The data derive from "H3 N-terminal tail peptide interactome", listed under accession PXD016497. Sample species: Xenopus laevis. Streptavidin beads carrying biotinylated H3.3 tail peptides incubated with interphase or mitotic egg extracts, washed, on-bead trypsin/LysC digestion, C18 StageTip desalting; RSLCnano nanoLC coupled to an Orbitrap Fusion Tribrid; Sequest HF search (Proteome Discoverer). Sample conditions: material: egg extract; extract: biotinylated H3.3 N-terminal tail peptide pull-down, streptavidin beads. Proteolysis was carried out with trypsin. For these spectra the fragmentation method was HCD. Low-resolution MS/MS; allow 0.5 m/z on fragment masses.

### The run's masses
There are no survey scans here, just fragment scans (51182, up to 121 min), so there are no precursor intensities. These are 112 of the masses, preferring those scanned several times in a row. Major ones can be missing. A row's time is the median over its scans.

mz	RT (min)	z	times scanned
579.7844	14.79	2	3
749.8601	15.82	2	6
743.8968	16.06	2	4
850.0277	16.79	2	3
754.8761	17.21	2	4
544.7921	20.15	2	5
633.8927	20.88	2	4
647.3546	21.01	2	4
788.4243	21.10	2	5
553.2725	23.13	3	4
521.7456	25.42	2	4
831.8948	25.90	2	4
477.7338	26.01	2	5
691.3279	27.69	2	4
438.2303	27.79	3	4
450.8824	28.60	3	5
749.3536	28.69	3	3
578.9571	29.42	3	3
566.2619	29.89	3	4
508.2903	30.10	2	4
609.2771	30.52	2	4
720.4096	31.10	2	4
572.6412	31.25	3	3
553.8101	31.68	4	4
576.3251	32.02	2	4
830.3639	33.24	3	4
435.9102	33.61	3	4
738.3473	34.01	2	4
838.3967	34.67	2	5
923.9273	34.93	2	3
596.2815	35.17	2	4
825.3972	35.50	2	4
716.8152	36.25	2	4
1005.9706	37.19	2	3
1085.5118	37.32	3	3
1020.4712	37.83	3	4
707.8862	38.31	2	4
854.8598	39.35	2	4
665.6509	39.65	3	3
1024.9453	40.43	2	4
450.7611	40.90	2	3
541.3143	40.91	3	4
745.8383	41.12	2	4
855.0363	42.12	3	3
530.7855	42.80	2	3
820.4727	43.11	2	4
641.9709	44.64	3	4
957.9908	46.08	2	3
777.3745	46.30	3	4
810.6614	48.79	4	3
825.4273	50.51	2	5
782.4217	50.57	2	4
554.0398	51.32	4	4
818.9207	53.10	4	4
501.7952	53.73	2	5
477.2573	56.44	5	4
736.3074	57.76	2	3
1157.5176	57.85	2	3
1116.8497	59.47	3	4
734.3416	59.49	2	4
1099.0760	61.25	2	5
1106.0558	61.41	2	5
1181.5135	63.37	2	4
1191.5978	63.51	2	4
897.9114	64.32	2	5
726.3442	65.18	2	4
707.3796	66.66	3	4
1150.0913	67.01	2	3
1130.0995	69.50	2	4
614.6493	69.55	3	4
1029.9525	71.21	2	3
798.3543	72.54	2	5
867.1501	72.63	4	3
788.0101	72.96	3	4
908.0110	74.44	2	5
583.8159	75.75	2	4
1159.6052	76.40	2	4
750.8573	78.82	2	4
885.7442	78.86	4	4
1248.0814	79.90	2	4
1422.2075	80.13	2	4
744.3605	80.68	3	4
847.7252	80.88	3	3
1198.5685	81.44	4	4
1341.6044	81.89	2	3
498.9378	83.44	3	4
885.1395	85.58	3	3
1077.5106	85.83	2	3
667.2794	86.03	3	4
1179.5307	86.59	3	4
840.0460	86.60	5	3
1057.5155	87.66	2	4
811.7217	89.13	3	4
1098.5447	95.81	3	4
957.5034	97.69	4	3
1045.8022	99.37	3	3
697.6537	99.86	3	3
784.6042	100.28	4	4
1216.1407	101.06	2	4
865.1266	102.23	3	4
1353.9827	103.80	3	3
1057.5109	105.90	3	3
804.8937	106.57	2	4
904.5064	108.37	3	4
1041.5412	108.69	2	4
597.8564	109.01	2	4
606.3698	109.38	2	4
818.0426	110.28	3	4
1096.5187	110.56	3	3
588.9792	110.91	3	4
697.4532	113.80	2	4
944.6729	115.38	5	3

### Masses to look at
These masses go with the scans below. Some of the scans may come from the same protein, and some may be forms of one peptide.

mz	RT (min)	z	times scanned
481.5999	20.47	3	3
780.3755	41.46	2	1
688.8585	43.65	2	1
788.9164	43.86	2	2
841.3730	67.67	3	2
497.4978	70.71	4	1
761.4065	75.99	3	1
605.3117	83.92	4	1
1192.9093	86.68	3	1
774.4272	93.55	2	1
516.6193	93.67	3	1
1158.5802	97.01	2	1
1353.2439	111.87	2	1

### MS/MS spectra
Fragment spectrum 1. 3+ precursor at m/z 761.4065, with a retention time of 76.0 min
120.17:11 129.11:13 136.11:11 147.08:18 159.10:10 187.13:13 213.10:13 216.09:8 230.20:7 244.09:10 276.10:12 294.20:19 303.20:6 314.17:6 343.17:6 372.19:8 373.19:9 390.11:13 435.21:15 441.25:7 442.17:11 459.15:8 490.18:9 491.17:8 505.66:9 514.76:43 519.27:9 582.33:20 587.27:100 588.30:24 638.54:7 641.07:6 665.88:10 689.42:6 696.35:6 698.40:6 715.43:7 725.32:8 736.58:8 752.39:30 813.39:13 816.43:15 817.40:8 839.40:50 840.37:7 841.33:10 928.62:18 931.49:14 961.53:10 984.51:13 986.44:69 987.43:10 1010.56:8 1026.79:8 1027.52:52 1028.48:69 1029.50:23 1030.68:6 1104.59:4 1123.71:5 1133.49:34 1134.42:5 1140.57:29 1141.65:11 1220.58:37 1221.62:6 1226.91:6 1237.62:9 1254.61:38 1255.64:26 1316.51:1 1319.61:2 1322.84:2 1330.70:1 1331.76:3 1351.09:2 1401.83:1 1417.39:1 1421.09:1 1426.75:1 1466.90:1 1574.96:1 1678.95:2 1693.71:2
Sequence: VSLERLDVDLNPDTQPPVFK (99%)
Protein: Tripartite motif containing 28 L homeolog isoform X1 (trim28.L, A0A1L8FMQ6)
Peak labels:
y1+ 147.08
y2+ 294.20
y4+ 490.18
y5+ 587.27
y6+ 715.43
y7+ 816.43
y8+ 931.49
y9+ 1028.48
b2+ 187.13
b7+ 813.39
b9+ 1027.52
b10+ 1140.57
b11+ 1254.61
y1-H2O+ 129.11
y2-H2O+ 276.10
b15-H2O++ 839.40
a2+ 159.10
y9++ or b9++ 514.76
b18-H2O++ or b18-NH3++ 986.44
y11-H2O+ or b11-NH3+ 1237.62
Imm-F 120.17
y5+ iso1 588.30
y7+ iso1 817.40
y9+ iso1 1029.50
b10+ iso1 1141.65

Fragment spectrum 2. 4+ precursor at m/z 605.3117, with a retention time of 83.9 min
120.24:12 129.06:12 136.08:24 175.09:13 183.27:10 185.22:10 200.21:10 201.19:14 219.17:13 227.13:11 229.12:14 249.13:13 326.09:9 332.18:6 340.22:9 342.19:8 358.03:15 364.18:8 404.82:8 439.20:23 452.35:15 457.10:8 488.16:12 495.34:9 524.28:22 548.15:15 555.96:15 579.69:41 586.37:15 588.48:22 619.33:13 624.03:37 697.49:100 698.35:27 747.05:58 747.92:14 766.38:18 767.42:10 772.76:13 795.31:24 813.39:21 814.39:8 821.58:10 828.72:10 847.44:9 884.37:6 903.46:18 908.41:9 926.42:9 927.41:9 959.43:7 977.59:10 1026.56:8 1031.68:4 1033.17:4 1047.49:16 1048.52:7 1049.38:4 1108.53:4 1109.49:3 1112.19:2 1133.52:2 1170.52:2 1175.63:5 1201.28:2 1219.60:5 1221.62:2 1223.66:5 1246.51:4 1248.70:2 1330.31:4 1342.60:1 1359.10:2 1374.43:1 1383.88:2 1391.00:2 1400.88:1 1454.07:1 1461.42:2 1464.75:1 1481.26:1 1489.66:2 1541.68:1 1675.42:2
Sequence: QVLDLEDLVFAQGSHFMANKR (99%)
Protein: U5 small nuclear ribonucleoprotein 200 kDa helicase (snrnp200.S, A0A1L8GS40)
Peak labels:
y1+ 175.09
y4+ 488.16
y5+ 619.33
y6+ 766.38
y7+ 903.46
y7++ 452.35
y9+ 1047.49
y9++ 524.28
y10+ 1175.63
y10++ 588.48
y11+ 1246.51
y11++ 624.03
y12++ 697.49
y13++ 747.05
b7+ 813.39
b8+ 926.42
b4-NH3+ 439.20
b8-H2O+ 908.41
a2+ 200.21
y10-H2O++ or y10-NH3++ 579.69
Imm-F 120.24
y6+ iso1 767.42
b7+ iso1 814.39
y9+ iso1 1048.52

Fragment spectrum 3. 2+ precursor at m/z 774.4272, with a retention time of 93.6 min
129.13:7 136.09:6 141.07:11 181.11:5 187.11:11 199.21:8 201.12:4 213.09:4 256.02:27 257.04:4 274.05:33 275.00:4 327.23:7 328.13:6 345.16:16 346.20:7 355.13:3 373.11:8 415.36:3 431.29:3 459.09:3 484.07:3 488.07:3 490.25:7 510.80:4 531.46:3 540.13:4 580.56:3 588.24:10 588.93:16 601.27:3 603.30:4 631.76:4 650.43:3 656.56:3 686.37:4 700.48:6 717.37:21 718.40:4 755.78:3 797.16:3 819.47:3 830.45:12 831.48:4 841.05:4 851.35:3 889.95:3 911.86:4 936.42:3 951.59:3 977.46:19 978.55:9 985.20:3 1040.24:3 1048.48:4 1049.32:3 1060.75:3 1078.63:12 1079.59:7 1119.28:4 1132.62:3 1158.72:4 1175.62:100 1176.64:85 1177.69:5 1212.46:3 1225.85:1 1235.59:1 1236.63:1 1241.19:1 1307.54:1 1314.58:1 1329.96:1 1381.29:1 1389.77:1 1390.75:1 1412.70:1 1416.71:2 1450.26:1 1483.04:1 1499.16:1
Sequence: GTDVPTFINILTTR (99%)
Protein: Annexin (anxa1.S, Q7SZ11)
Peak labels:
y4+ 490.25
y5+ 603.30
y6+ 717.37
y7+ 830.45
y8+ 977.46
y9+ 1078.63
y10+ 1175.62
y10++ 588.24
y12+ 1389.77
b3+ 274.05
b4+ 373.11
b2-H2O+ 141.07
b3-H2O+ 256.02
b4-H2O+ 355.13
a4+ 345.16
y8+ iso1 978.55
y9+ iso1 1079.59
y10+ iso1 1176.64
y12+ iso1 1390.75

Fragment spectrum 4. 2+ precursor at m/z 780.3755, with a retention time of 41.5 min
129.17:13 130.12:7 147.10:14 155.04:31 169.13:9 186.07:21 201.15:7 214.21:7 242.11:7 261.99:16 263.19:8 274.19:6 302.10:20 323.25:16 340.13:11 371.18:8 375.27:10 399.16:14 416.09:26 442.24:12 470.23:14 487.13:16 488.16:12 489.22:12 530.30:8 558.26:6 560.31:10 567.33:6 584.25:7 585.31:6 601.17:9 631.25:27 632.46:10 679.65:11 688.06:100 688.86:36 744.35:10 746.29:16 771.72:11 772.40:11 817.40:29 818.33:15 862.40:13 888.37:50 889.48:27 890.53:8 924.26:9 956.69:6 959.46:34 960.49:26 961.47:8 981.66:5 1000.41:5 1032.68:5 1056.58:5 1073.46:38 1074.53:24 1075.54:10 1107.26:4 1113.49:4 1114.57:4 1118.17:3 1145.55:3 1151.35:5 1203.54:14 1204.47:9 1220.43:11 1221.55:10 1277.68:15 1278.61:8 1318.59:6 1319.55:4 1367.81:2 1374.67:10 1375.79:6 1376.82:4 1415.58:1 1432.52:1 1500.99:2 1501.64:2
Sequence: ANPGFNAAADAANLDK (99%)
Protein: Annexin (anxa1.S, Q7SZ11)
Peak labels:
y1+ 147.10
y2+ 261.99
y3+ 375.27
y4+ 489.22
y5+ 560.31
y6+ 631.25
y7+ 746.29
y8+ 817.40
y9+ 888.37
y10+ 959.46
y11+ 1073.46
y12+ 1220.43
y13+ 1277.68
y14+ 1374.67
y14++ 688.06
b2+ 186.07
b4+ 340.13
b5+ 487.13
b6+ 601.17
b11+ 1000.41
y11-NH3+ 1056.58
y12-NH3+ 1203.54
b2-NH3+ 169.13
b5-NH3+ 470.23
b6-NH3+ 584.25
y8+ iso1 818.33
y9+ iso1 889.48
y10+ iso1 960.49
y11+ iso1 1074.53
y12-NH3+ iso1 1204.47
y12+ iso1 1221.55
y13+ iso1 1278.61
y14+ iso1 1375.79

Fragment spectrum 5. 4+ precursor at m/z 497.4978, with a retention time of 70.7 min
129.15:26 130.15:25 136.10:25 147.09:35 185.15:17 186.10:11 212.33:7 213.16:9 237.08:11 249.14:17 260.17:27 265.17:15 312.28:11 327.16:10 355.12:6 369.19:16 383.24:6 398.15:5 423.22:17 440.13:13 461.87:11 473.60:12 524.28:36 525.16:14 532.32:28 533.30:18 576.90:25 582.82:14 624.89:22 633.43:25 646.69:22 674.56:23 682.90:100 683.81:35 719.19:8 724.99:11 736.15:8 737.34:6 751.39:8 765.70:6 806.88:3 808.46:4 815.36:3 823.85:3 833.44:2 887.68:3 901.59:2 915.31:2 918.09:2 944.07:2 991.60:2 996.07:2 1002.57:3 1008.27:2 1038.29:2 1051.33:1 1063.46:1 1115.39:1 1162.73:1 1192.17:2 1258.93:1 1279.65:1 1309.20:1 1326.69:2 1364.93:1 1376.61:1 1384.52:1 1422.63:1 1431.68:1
Sequence: VLNVSGELVNEGDVTYIK with a calcium ion in place of two protons (+37.947 Da); the site is not settled (90%)
Protein: Methylcrotonoyl-CoA carboxylase subunit alpha, mitochondrial (mccc1.S, Q6GMB7)
Peak labels:
y1+ 147.09
y2+ 260.17
y3+ 423.22
y3++ 212.33
y4+ 524.28
y5++ 312.28
b2+ 213.16
b3+ 327.16
b7++ 369.19
b10+ 1063.46
b10++ 532.32
b13++ 682.90
y1-H2O+ 129.15
b7-H2O+ 719.19
b8-NH3+ 833.44
a2+ 185.15
Imm-Y 136.10
y4+ iso1 525.16

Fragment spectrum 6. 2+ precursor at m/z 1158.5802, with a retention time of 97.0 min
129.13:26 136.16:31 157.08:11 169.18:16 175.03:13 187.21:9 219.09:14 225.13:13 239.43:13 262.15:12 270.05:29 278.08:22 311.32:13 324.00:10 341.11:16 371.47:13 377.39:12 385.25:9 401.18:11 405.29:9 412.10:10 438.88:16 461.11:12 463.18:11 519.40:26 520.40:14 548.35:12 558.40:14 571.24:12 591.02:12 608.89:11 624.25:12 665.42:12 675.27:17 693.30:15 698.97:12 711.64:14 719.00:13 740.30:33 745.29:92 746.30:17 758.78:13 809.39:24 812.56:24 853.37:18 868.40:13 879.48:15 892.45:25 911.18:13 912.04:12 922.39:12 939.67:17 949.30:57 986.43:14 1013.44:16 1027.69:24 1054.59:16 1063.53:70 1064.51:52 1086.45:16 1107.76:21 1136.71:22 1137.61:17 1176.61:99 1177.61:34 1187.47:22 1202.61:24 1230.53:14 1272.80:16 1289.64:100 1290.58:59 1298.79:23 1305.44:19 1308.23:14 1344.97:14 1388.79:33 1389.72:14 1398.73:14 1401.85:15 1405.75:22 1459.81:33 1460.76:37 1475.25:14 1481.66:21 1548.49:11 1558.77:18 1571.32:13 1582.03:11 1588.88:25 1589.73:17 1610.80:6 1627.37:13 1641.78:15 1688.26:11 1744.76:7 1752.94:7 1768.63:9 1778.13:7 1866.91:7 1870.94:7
Sequence: TSVYNYEAVILNGFPESGLSR (99%)
Protein: Vitellogenin-A1 (LOC108714181, A0A1L8GLM1)
Peak labels:
y1+ 175.03
y2+ 262.15
y5+ 519.40
y7+ 745.29
y8+ 892.45
y9+ 949.30
y10+ 1063.53
y11+ 1176.61
y12+ 1289.64
y13+ 1388.79
y14+ 1459.81
y15+ 1588.88
y1-H2O+ 157.08
b5-NH3+ 548.35
b17-H2O+ 1866.91
Imm-Y 136.16
y7+ iso1 746.30
y10+ iso1 1064.51
y11+ iso1 1177.61
y12+ iso1 1290.58
y13+ iso1 1389.72
y14+ iso1 1460.76
y15+ iso1 1589.73

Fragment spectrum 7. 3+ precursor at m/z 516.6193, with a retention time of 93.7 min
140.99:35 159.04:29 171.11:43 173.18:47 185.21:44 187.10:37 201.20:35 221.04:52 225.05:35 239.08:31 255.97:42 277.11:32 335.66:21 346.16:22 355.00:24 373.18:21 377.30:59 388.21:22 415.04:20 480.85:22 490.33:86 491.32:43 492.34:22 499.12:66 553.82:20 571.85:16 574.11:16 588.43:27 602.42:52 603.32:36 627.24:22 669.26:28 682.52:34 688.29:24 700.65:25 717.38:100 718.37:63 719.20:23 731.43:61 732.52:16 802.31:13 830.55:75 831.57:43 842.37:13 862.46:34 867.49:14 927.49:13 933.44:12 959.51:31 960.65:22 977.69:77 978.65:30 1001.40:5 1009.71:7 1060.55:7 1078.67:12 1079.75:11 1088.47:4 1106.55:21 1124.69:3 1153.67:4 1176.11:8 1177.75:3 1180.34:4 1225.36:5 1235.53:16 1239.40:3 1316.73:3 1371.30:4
The same neutral mass as scan 3, at another charge and at about the same time. Shared peaks include scan 3's b4+, y4+, y6+, y7+, y8+, y9+ and y10++.
Sequence: GTDVPTFINILTTR (99%)
Protein: Annexin (anxa1.S, Q7SZ11)
Peak labels:
y3+ 377.30
y4+ 490.33
y6+ 717.38
y7+ 830.55
y8+ 977.69
y9+ 1078.67
y10++ 588.43
b2+ 159.04
b4+ 373.18
y9-H2O+ 1060.55
b9-H2O+ 927.49
b11-H2O+ 1153.67
y7+ iso1 831.57
y8+ iso1 978.65

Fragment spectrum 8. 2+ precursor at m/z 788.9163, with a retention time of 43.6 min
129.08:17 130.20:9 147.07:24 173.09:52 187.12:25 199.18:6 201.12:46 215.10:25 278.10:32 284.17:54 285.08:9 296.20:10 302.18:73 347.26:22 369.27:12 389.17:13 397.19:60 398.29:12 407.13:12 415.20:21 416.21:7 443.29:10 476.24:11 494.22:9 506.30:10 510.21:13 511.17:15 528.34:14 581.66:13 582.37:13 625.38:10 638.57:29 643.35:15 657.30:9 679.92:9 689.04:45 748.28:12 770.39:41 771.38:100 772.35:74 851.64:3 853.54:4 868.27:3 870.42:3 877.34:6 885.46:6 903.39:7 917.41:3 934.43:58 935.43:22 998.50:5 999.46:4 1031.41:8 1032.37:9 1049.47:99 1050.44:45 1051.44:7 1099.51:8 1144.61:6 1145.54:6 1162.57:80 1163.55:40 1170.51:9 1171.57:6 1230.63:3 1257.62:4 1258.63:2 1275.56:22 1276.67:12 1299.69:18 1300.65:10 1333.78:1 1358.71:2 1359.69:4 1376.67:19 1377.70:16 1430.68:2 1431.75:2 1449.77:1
Sequence: SLTLLDGENKVEMK (99%)
Protein: Methylcrotonoyl-CoA carboxylase subunit alpha, mitochondrial (mccc1.S, Q6GMB7)
Peak labels:
y1+ 147.07
y2+ 278.10
y3+ 407.13
y4+ 506.30
y6+ 748.28
y7+ 877.34
y8+ 934.43
y9+ 1049.47
y10+ 1162.57
y10++ 581.66
y11+ 1275.56
y11++ 638.57
y12+ 1376.67
y12++ 689.04
b2+ 201.12
b3+ 302.18
b4+ 415.20
b5+ 528.34
b6+ 643.35
b11+ 1170.51
b12+ 1299.69
b13+ 1430.68
y1-H2O+ 129.08
y3-H2O+ 389.17
y8-NH3+ 917.41
y9-H2O+ 1031.41
y9-NH3+ 1032.37
y10-H2O+ 1144.61
y11-H2O+ 1257.62
y12-H2O+ 1358.71
y12-NH3+ 1359.69
y12-H2O++ 679.92
b3-H2O+ 284.17
b4-H2O+ 397.19
b5-H2O+ 510.21
b6-H2O+ 625.38
a2+ 173.09
b4-H2O+ iso1 398.29
b4+ iso1 416.21
y8+ iso1 935.43
y9+ iso1 1050.44
y10+ iso1 1163.55
b11+ iso1 1171.57
y11+ iso1 1276.67
b12+ iso1 1300.65
y12+ iso1 1377.70
b13+ iso1 1431.75

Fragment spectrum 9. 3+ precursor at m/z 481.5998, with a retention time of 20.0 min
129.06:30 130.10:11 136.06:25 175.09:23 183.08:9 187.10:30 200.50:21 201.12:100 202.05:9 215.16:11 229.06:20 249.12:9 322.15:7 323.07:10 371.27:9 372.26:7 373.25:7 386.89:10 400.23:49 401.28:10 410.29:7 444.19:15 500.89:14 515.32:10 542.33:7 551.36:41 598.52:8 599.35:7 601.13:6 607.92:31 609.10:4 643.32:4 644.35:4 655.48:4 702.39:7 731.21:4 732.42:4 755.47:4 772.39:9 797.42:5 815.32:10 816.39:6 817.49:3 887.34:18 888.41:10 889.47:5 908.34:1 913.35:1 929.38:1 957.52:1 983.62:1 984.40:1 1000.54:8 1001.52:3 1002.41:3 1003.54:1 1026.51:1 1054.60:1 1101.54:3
Sequence: DLLTLDEKDPKR (99%)
Protein: Small ribosomal subunit protein uS4 (rps9, Q7ZYU4)
Peak labels:
y1+ 175.09
y3+ 400.23
y4+ 515.32
y5+ 643.32
y5++ 322.15
y6+ 772.39
y6++ 386.89
y7+ 887.34
y7++ 444.19
y8+ 1000.54
y8++ 500.89
y9+ 1101.54
y9++ 551.36
y10++ 607.92
b2+ 229.06
y9-H2O++ 542.33
y11-H2O++ 655.48
a2+ 201.12
y3+ iso1 401.28
y7+ iso1 888.41
y8+ iso1 1001.52

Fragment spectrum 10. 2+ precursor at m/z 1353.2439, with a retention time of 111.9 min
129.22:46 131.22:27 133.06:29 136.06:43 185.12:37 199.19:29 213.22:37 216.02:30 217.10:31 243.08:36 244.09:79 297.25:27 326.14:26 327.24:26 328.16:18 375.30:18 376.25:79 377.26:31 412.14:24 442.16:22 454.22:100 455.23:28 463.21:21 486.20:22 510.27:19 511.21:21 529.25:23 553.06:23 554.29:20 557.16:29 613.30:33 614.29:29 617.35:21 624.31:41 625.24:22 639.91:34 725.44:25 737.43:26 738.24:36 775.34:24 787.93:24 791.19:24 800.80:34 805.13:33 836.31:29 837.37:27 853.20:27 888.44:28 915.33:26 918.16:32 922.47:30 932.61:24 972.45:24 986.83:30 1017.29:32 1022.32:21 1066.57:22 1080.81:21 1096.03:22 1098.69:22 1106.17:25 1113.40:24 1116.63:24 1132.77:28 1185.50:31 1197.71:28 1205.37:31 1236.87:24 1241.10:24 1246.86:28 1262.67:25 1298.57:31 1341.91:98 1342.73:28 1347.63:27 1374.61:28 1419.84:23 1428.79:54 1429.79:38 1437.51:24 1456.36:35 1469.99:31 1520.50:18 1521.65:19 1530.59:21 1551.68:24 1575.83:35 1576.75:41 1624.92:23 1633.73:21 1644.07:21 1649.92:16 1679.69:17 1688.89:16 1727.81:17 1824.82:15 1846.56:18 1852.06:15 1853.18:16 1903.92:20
Sequence: LVIVDNTVYLFSPEGSAYLGIPIPK (90%)
Protein: Methylcrotonoyl-CoA carboxylase subunit alpha, mitochondrial (mccc1.S, Q6GMB7)
Peak labels:
y2+ 244.09
y4+ 454.22
y6+ 624.31
y13+ 1341.91
y14+ 1428.79
y15+ 1575.83
y16+ 1688.89
y17+ 1852.06
b2+ 213.22
b3+ 326.14
b9+ 1017.29
b10-NH3+ 1113.40
b12-NH3+ 1347.63
a2+ 185.12
y7+ or b7-H2O+ 737.43
Imm-Y 136.06
y4+ iso1 455.23
y13+ iso1 1342.73
y14+ iso1 1429.79
y15+ iso1 1576.75
y17+ iso1 1853.18

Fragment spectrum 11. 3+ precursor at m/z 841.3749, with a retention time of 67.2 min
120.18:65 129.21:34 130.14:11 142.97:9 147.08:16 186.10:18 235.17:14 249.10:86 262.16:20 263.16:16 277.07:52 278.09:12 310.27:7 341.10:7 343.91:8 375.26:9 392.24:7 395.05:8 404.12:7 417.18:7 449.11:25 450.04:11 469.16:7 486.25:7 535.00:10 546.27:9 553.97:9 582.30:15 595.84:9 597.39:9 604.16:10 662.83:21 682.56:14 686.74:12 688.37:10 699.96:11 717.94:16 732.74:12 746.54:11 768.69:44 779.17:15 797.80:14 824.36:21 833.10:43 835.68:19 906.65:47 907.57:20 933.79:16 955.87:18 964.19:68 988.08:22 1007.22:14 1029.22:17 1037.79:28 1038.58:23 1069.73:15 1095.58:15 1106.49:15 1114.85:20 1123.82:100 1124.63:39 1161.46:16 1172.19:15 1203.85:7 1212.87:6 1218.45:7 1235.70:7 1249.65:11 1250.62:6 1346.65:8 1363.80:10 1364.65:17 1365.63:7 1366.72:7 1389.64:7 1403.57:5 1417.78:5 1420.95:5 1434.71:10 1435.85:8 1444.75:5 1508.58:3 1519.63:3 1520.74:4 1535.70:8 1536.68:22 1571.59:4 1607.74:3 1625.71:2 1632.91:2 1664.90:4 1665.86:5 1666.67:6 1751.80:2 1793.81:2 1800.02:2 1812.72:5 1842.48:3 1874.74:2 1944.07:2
Sequence: FEGDFDFETANAQFNREELDK (99%)
Protein: Protein LSM14 homolog B-A (lsm14b-a, Q68FI1)
Peak labels:
y1+ 147.08
y2+ 262.16
y3+ 375.26
y10+ 1249.65
y10+++ 417.18
y11+ 1363.80
y11++ 682.56
y12+ 1434.71
y12++ 717.94
y13+ 1535.70
y13++ 768.69
y14+ 1664.90
y14++ 833.10
y15++ 906.65
y16++ 964.19
y17++ 1037.79
y19++ 1123.82
b2+ 277.07
b4+ 449.11
y1-H2O+ 129.21
y4-H2O+ 486.25
y9-NH3+ 1161.46
y11-NH3+ 1346.65
y15-H2O+ 1793.81
a2+ 249.10
precursor-H2O+++ 835.68
Imm-F 120.18
y10+ iso1 1250.62
y12+ iso1 1435.85

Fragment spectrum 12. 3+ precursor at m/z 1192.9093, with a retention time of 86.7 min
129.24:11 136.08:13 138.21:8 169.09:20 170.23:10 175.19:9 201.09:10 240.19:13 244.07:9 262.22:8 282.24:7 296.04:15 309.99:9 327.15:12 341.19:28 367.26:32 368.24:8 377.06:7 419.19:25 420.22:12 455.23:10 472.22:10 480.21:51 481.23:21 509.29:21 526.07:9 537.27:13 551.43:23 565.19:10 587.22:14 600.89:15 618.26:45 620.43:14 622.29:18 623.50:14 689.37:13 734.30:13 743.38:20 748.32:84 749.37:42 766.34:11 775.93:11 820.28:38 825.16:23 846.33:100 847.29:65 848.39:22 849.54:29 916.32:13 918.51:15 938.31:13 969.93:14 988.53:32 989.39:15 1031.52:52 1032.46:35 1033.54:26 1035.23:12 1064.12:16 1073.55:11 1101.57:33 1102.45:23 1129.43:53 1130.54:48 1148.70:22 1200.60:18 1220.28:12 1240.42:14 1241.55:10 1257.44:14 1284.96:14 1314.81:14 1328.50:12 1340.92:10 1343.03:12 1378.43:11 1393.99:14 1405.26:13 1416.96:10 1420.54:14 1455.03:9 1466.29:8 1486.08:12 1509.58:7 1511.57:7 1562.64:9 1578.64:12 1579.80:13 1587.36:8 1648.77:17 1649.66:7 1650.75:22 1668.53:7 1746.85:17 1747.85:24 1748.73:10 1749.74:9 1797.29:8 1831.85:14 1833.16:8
Sequence: ASHALPQDPAIVQSSLGSAPAASYQPSVPYS(+79.97)PFR (95%)
Protein: Protein LSM14 homolog B-A (lsm14b-a, Q68FI1)
Peak labels:
y1+ 175.19
y3+ 419.19
y6+ 846.33
y8+ 1032.46
y9+ 1129.43
y10+ 1257.44
y11+ 1420.54
y13+ 1578.64
y15+ 1746.85
b3+ 296.04
b4+ 367.26
b5+ 480.21
b8+ 820.28
b10+ 988.53
b11+ 1101.57
b11++ 551.43
b12+ 1200.60
b12++ 600.89
y6-H3PO4+ 748.32
y9-H3PO4+ 1031.52
y15-H3PO4+ 1648.77
a11+ 1073.55
Imm-Y 136.08
b4+ iso1 368.24
b5+ iso1 481.23
y6+ iso1 847.29
b10+ iso1 989.39
y8+ iso1 1033.54
b11+ iso1 1102.45

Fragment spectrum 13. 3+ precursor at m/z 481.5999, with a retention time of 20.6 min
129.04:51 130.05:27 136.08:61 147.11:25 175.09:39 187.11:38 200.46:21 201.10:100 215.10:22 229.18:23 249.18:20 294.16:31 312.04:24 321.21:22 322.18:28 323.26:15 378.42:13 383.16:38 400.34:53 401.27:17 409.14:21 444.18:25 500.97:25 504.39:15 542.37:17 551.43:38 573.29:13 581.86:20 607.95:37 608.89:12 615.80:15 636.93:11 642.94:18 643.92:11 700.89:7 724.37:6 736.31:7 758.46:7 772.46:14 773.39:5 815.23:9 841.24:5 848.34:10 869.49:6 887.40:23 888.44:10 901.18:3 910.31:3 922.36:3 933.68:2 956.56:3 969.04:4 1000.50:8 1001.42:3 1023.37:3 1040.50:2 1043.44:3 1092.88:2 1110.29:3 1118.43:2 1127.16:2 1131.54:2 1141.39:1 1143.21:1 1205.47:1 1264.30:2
The same precursor as scan 9. The peaks in common include scan 9's y5++, y6+, y7+, y7++, y8+, y8++, y9++ and y10++.
Sequence: DLLTLDEKDPKR (99%)
Protein: Small ribosomal subunit protein uS4 (rps9, Q7ZYU4)
Peak labels:
y1+ 175.09
y3+ 400.34
y5++ 322.18
y6+ 772.46
y7+ 887.40
y7++ 444.18
y8+ 1000.50
y8++ 500.97
y9++ 551.43
y10++ 607.95
b2+ 229.18
b9+ 1043.44
y3-NH3+ 383.16
y7-H2O+ 869.49
y9-H2O++ 542.37
a2+ 201.10
y3+ iso1 401.27
y6+ iso1 773.39
y7+ iso1 888.44
y8+ iso1 1001.42

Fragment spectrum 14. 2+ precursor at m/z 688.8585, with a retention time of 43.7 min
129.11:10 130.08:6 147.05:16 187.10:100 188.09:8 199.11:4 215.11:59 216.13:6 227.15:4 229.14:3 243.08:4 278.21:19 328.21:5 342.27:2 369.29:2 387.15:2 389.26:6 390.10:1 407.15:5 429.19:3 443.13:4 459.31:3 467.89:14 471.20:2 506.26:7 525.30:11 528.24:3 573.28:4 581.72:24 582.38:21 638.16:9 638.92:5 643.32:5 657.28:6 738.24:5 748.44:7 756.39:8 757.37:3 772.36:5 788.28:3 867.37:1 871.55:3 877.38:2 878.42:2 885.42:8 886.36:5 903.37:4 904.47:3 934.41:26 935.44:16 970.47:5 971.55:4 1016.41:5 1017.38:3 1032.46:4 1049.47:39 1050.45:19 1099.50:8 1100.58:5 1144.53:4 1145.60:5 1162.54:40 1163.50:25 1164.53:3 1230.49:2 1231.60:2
Against scan 8, this peptide measures about 200.12 Da lighter. Shared peaks include that scan's y4+, y6+, y7+, y8+, y9+, y10+, y10++ and y11++. Moved by the same mass: that scan's b4+ to 215.11 (b2+ here), b5+ to 328.21 (b3+ here), b6+ to 443.13 (b4+ here), b11+ to 970.47 (b9+ here), b12+ to 1099.50 (b10+ here).
Sequence: TLLDGENKVEMK (99%)
Protein: Methylcrotonoyl-CoA carboxylase subunit alpha, mitochondrial (mccc1.S, Q6GMB7)
Peak labels:
y1+ 147.05
y2+ 278.21
y3+ 407.15
y4+ 506.26
y6+ 748.44
y7+ 877.38
y8+ 934.41
y8++ 467.89
y9+ 1049.47
y9++ 525.30
y10+ 1162.54
y10++ 581.72
y11++ 638.16
b2+ 215.11
b3+ 328.21
b4+ 443.13
b8+ 871.55
b9+ 970.47
b10+ 1099.50
b11+ 1230.49
y1-H2O+ 129.11
y9-NH3+ 1032.46
y10-H2O+ 1144.53
y10-NH3+ 1145.60
a2+ 187.10
y7+ iso1 878.42
y8+ iso1 935.44
y9+ iso1 1050.45
b10+ iso1 1100.58
y10+ iso1 1163.50
b11+ iso1 1231.60

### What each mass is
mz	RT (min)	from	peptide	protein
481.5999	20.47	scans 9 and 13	DLLTLDEKDPKR	rps9
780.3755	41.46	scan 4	ANPGFNAAADAANLDK	anxa1.S
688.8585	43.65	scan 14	TLLDGENKVEMK	mccc1.S
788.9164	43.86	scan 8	SLTLLDGENKVEMK	mccc1.S
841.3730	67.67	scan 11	FEGDFDFETANAQFNREELDK	lsm14b-a
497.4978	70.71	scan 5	VLNVSGELVNEGDVTYIK + a calcium ion in place of two protons (+37.947 Da) (site open)	mccc1.S
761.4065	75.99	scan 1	VSLERLDVDLNPDTQPPVFK	trim28.L
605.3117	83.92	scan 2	QVLDLEDLVFAQGSHFMANKR	snrnp200.S
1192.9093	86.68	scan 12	ASHALPQDPAIVQSSLGSAPAASYQPSVPYS(+79.97)PFR	lsm14b-a
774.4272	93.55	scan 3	GTDVPTFINILTTR	anxa1.S
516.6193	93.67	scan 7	GTDVPTFINILTTR	anxa1.S
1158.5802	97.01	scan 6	TSVYNYEAVILNGFPESGLSR	Vitellogenin-A1 (A0A1L8GLM1)
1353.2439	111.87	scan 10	LVIVDNTVYLFSPEGSAYLGIPIPK	mccc1.S

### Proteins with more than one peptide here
- Scans 3, 4 and 7: 2 peptides of Annexin (anxa1.S, Q7SZ11). These scans cover residues 33-48 and 210-223 of its 343 residues.
- Scans 5, 8, 10 and 14: 4 peptides of Methylcrotonoyl-CoA carboxylase subunit alpha, mitochondrial (mccc1.S, Q6GMB7). These scans cover residues 546-559, 576-593 and 605-629 of its 716 residues.
- Scans 11 and 12: 2 peptides of Protein LSM14 homolog B-A (lsm14b-a, Q68FI1). These scans cover residues 83-116 and 286-306 of its 422 residues.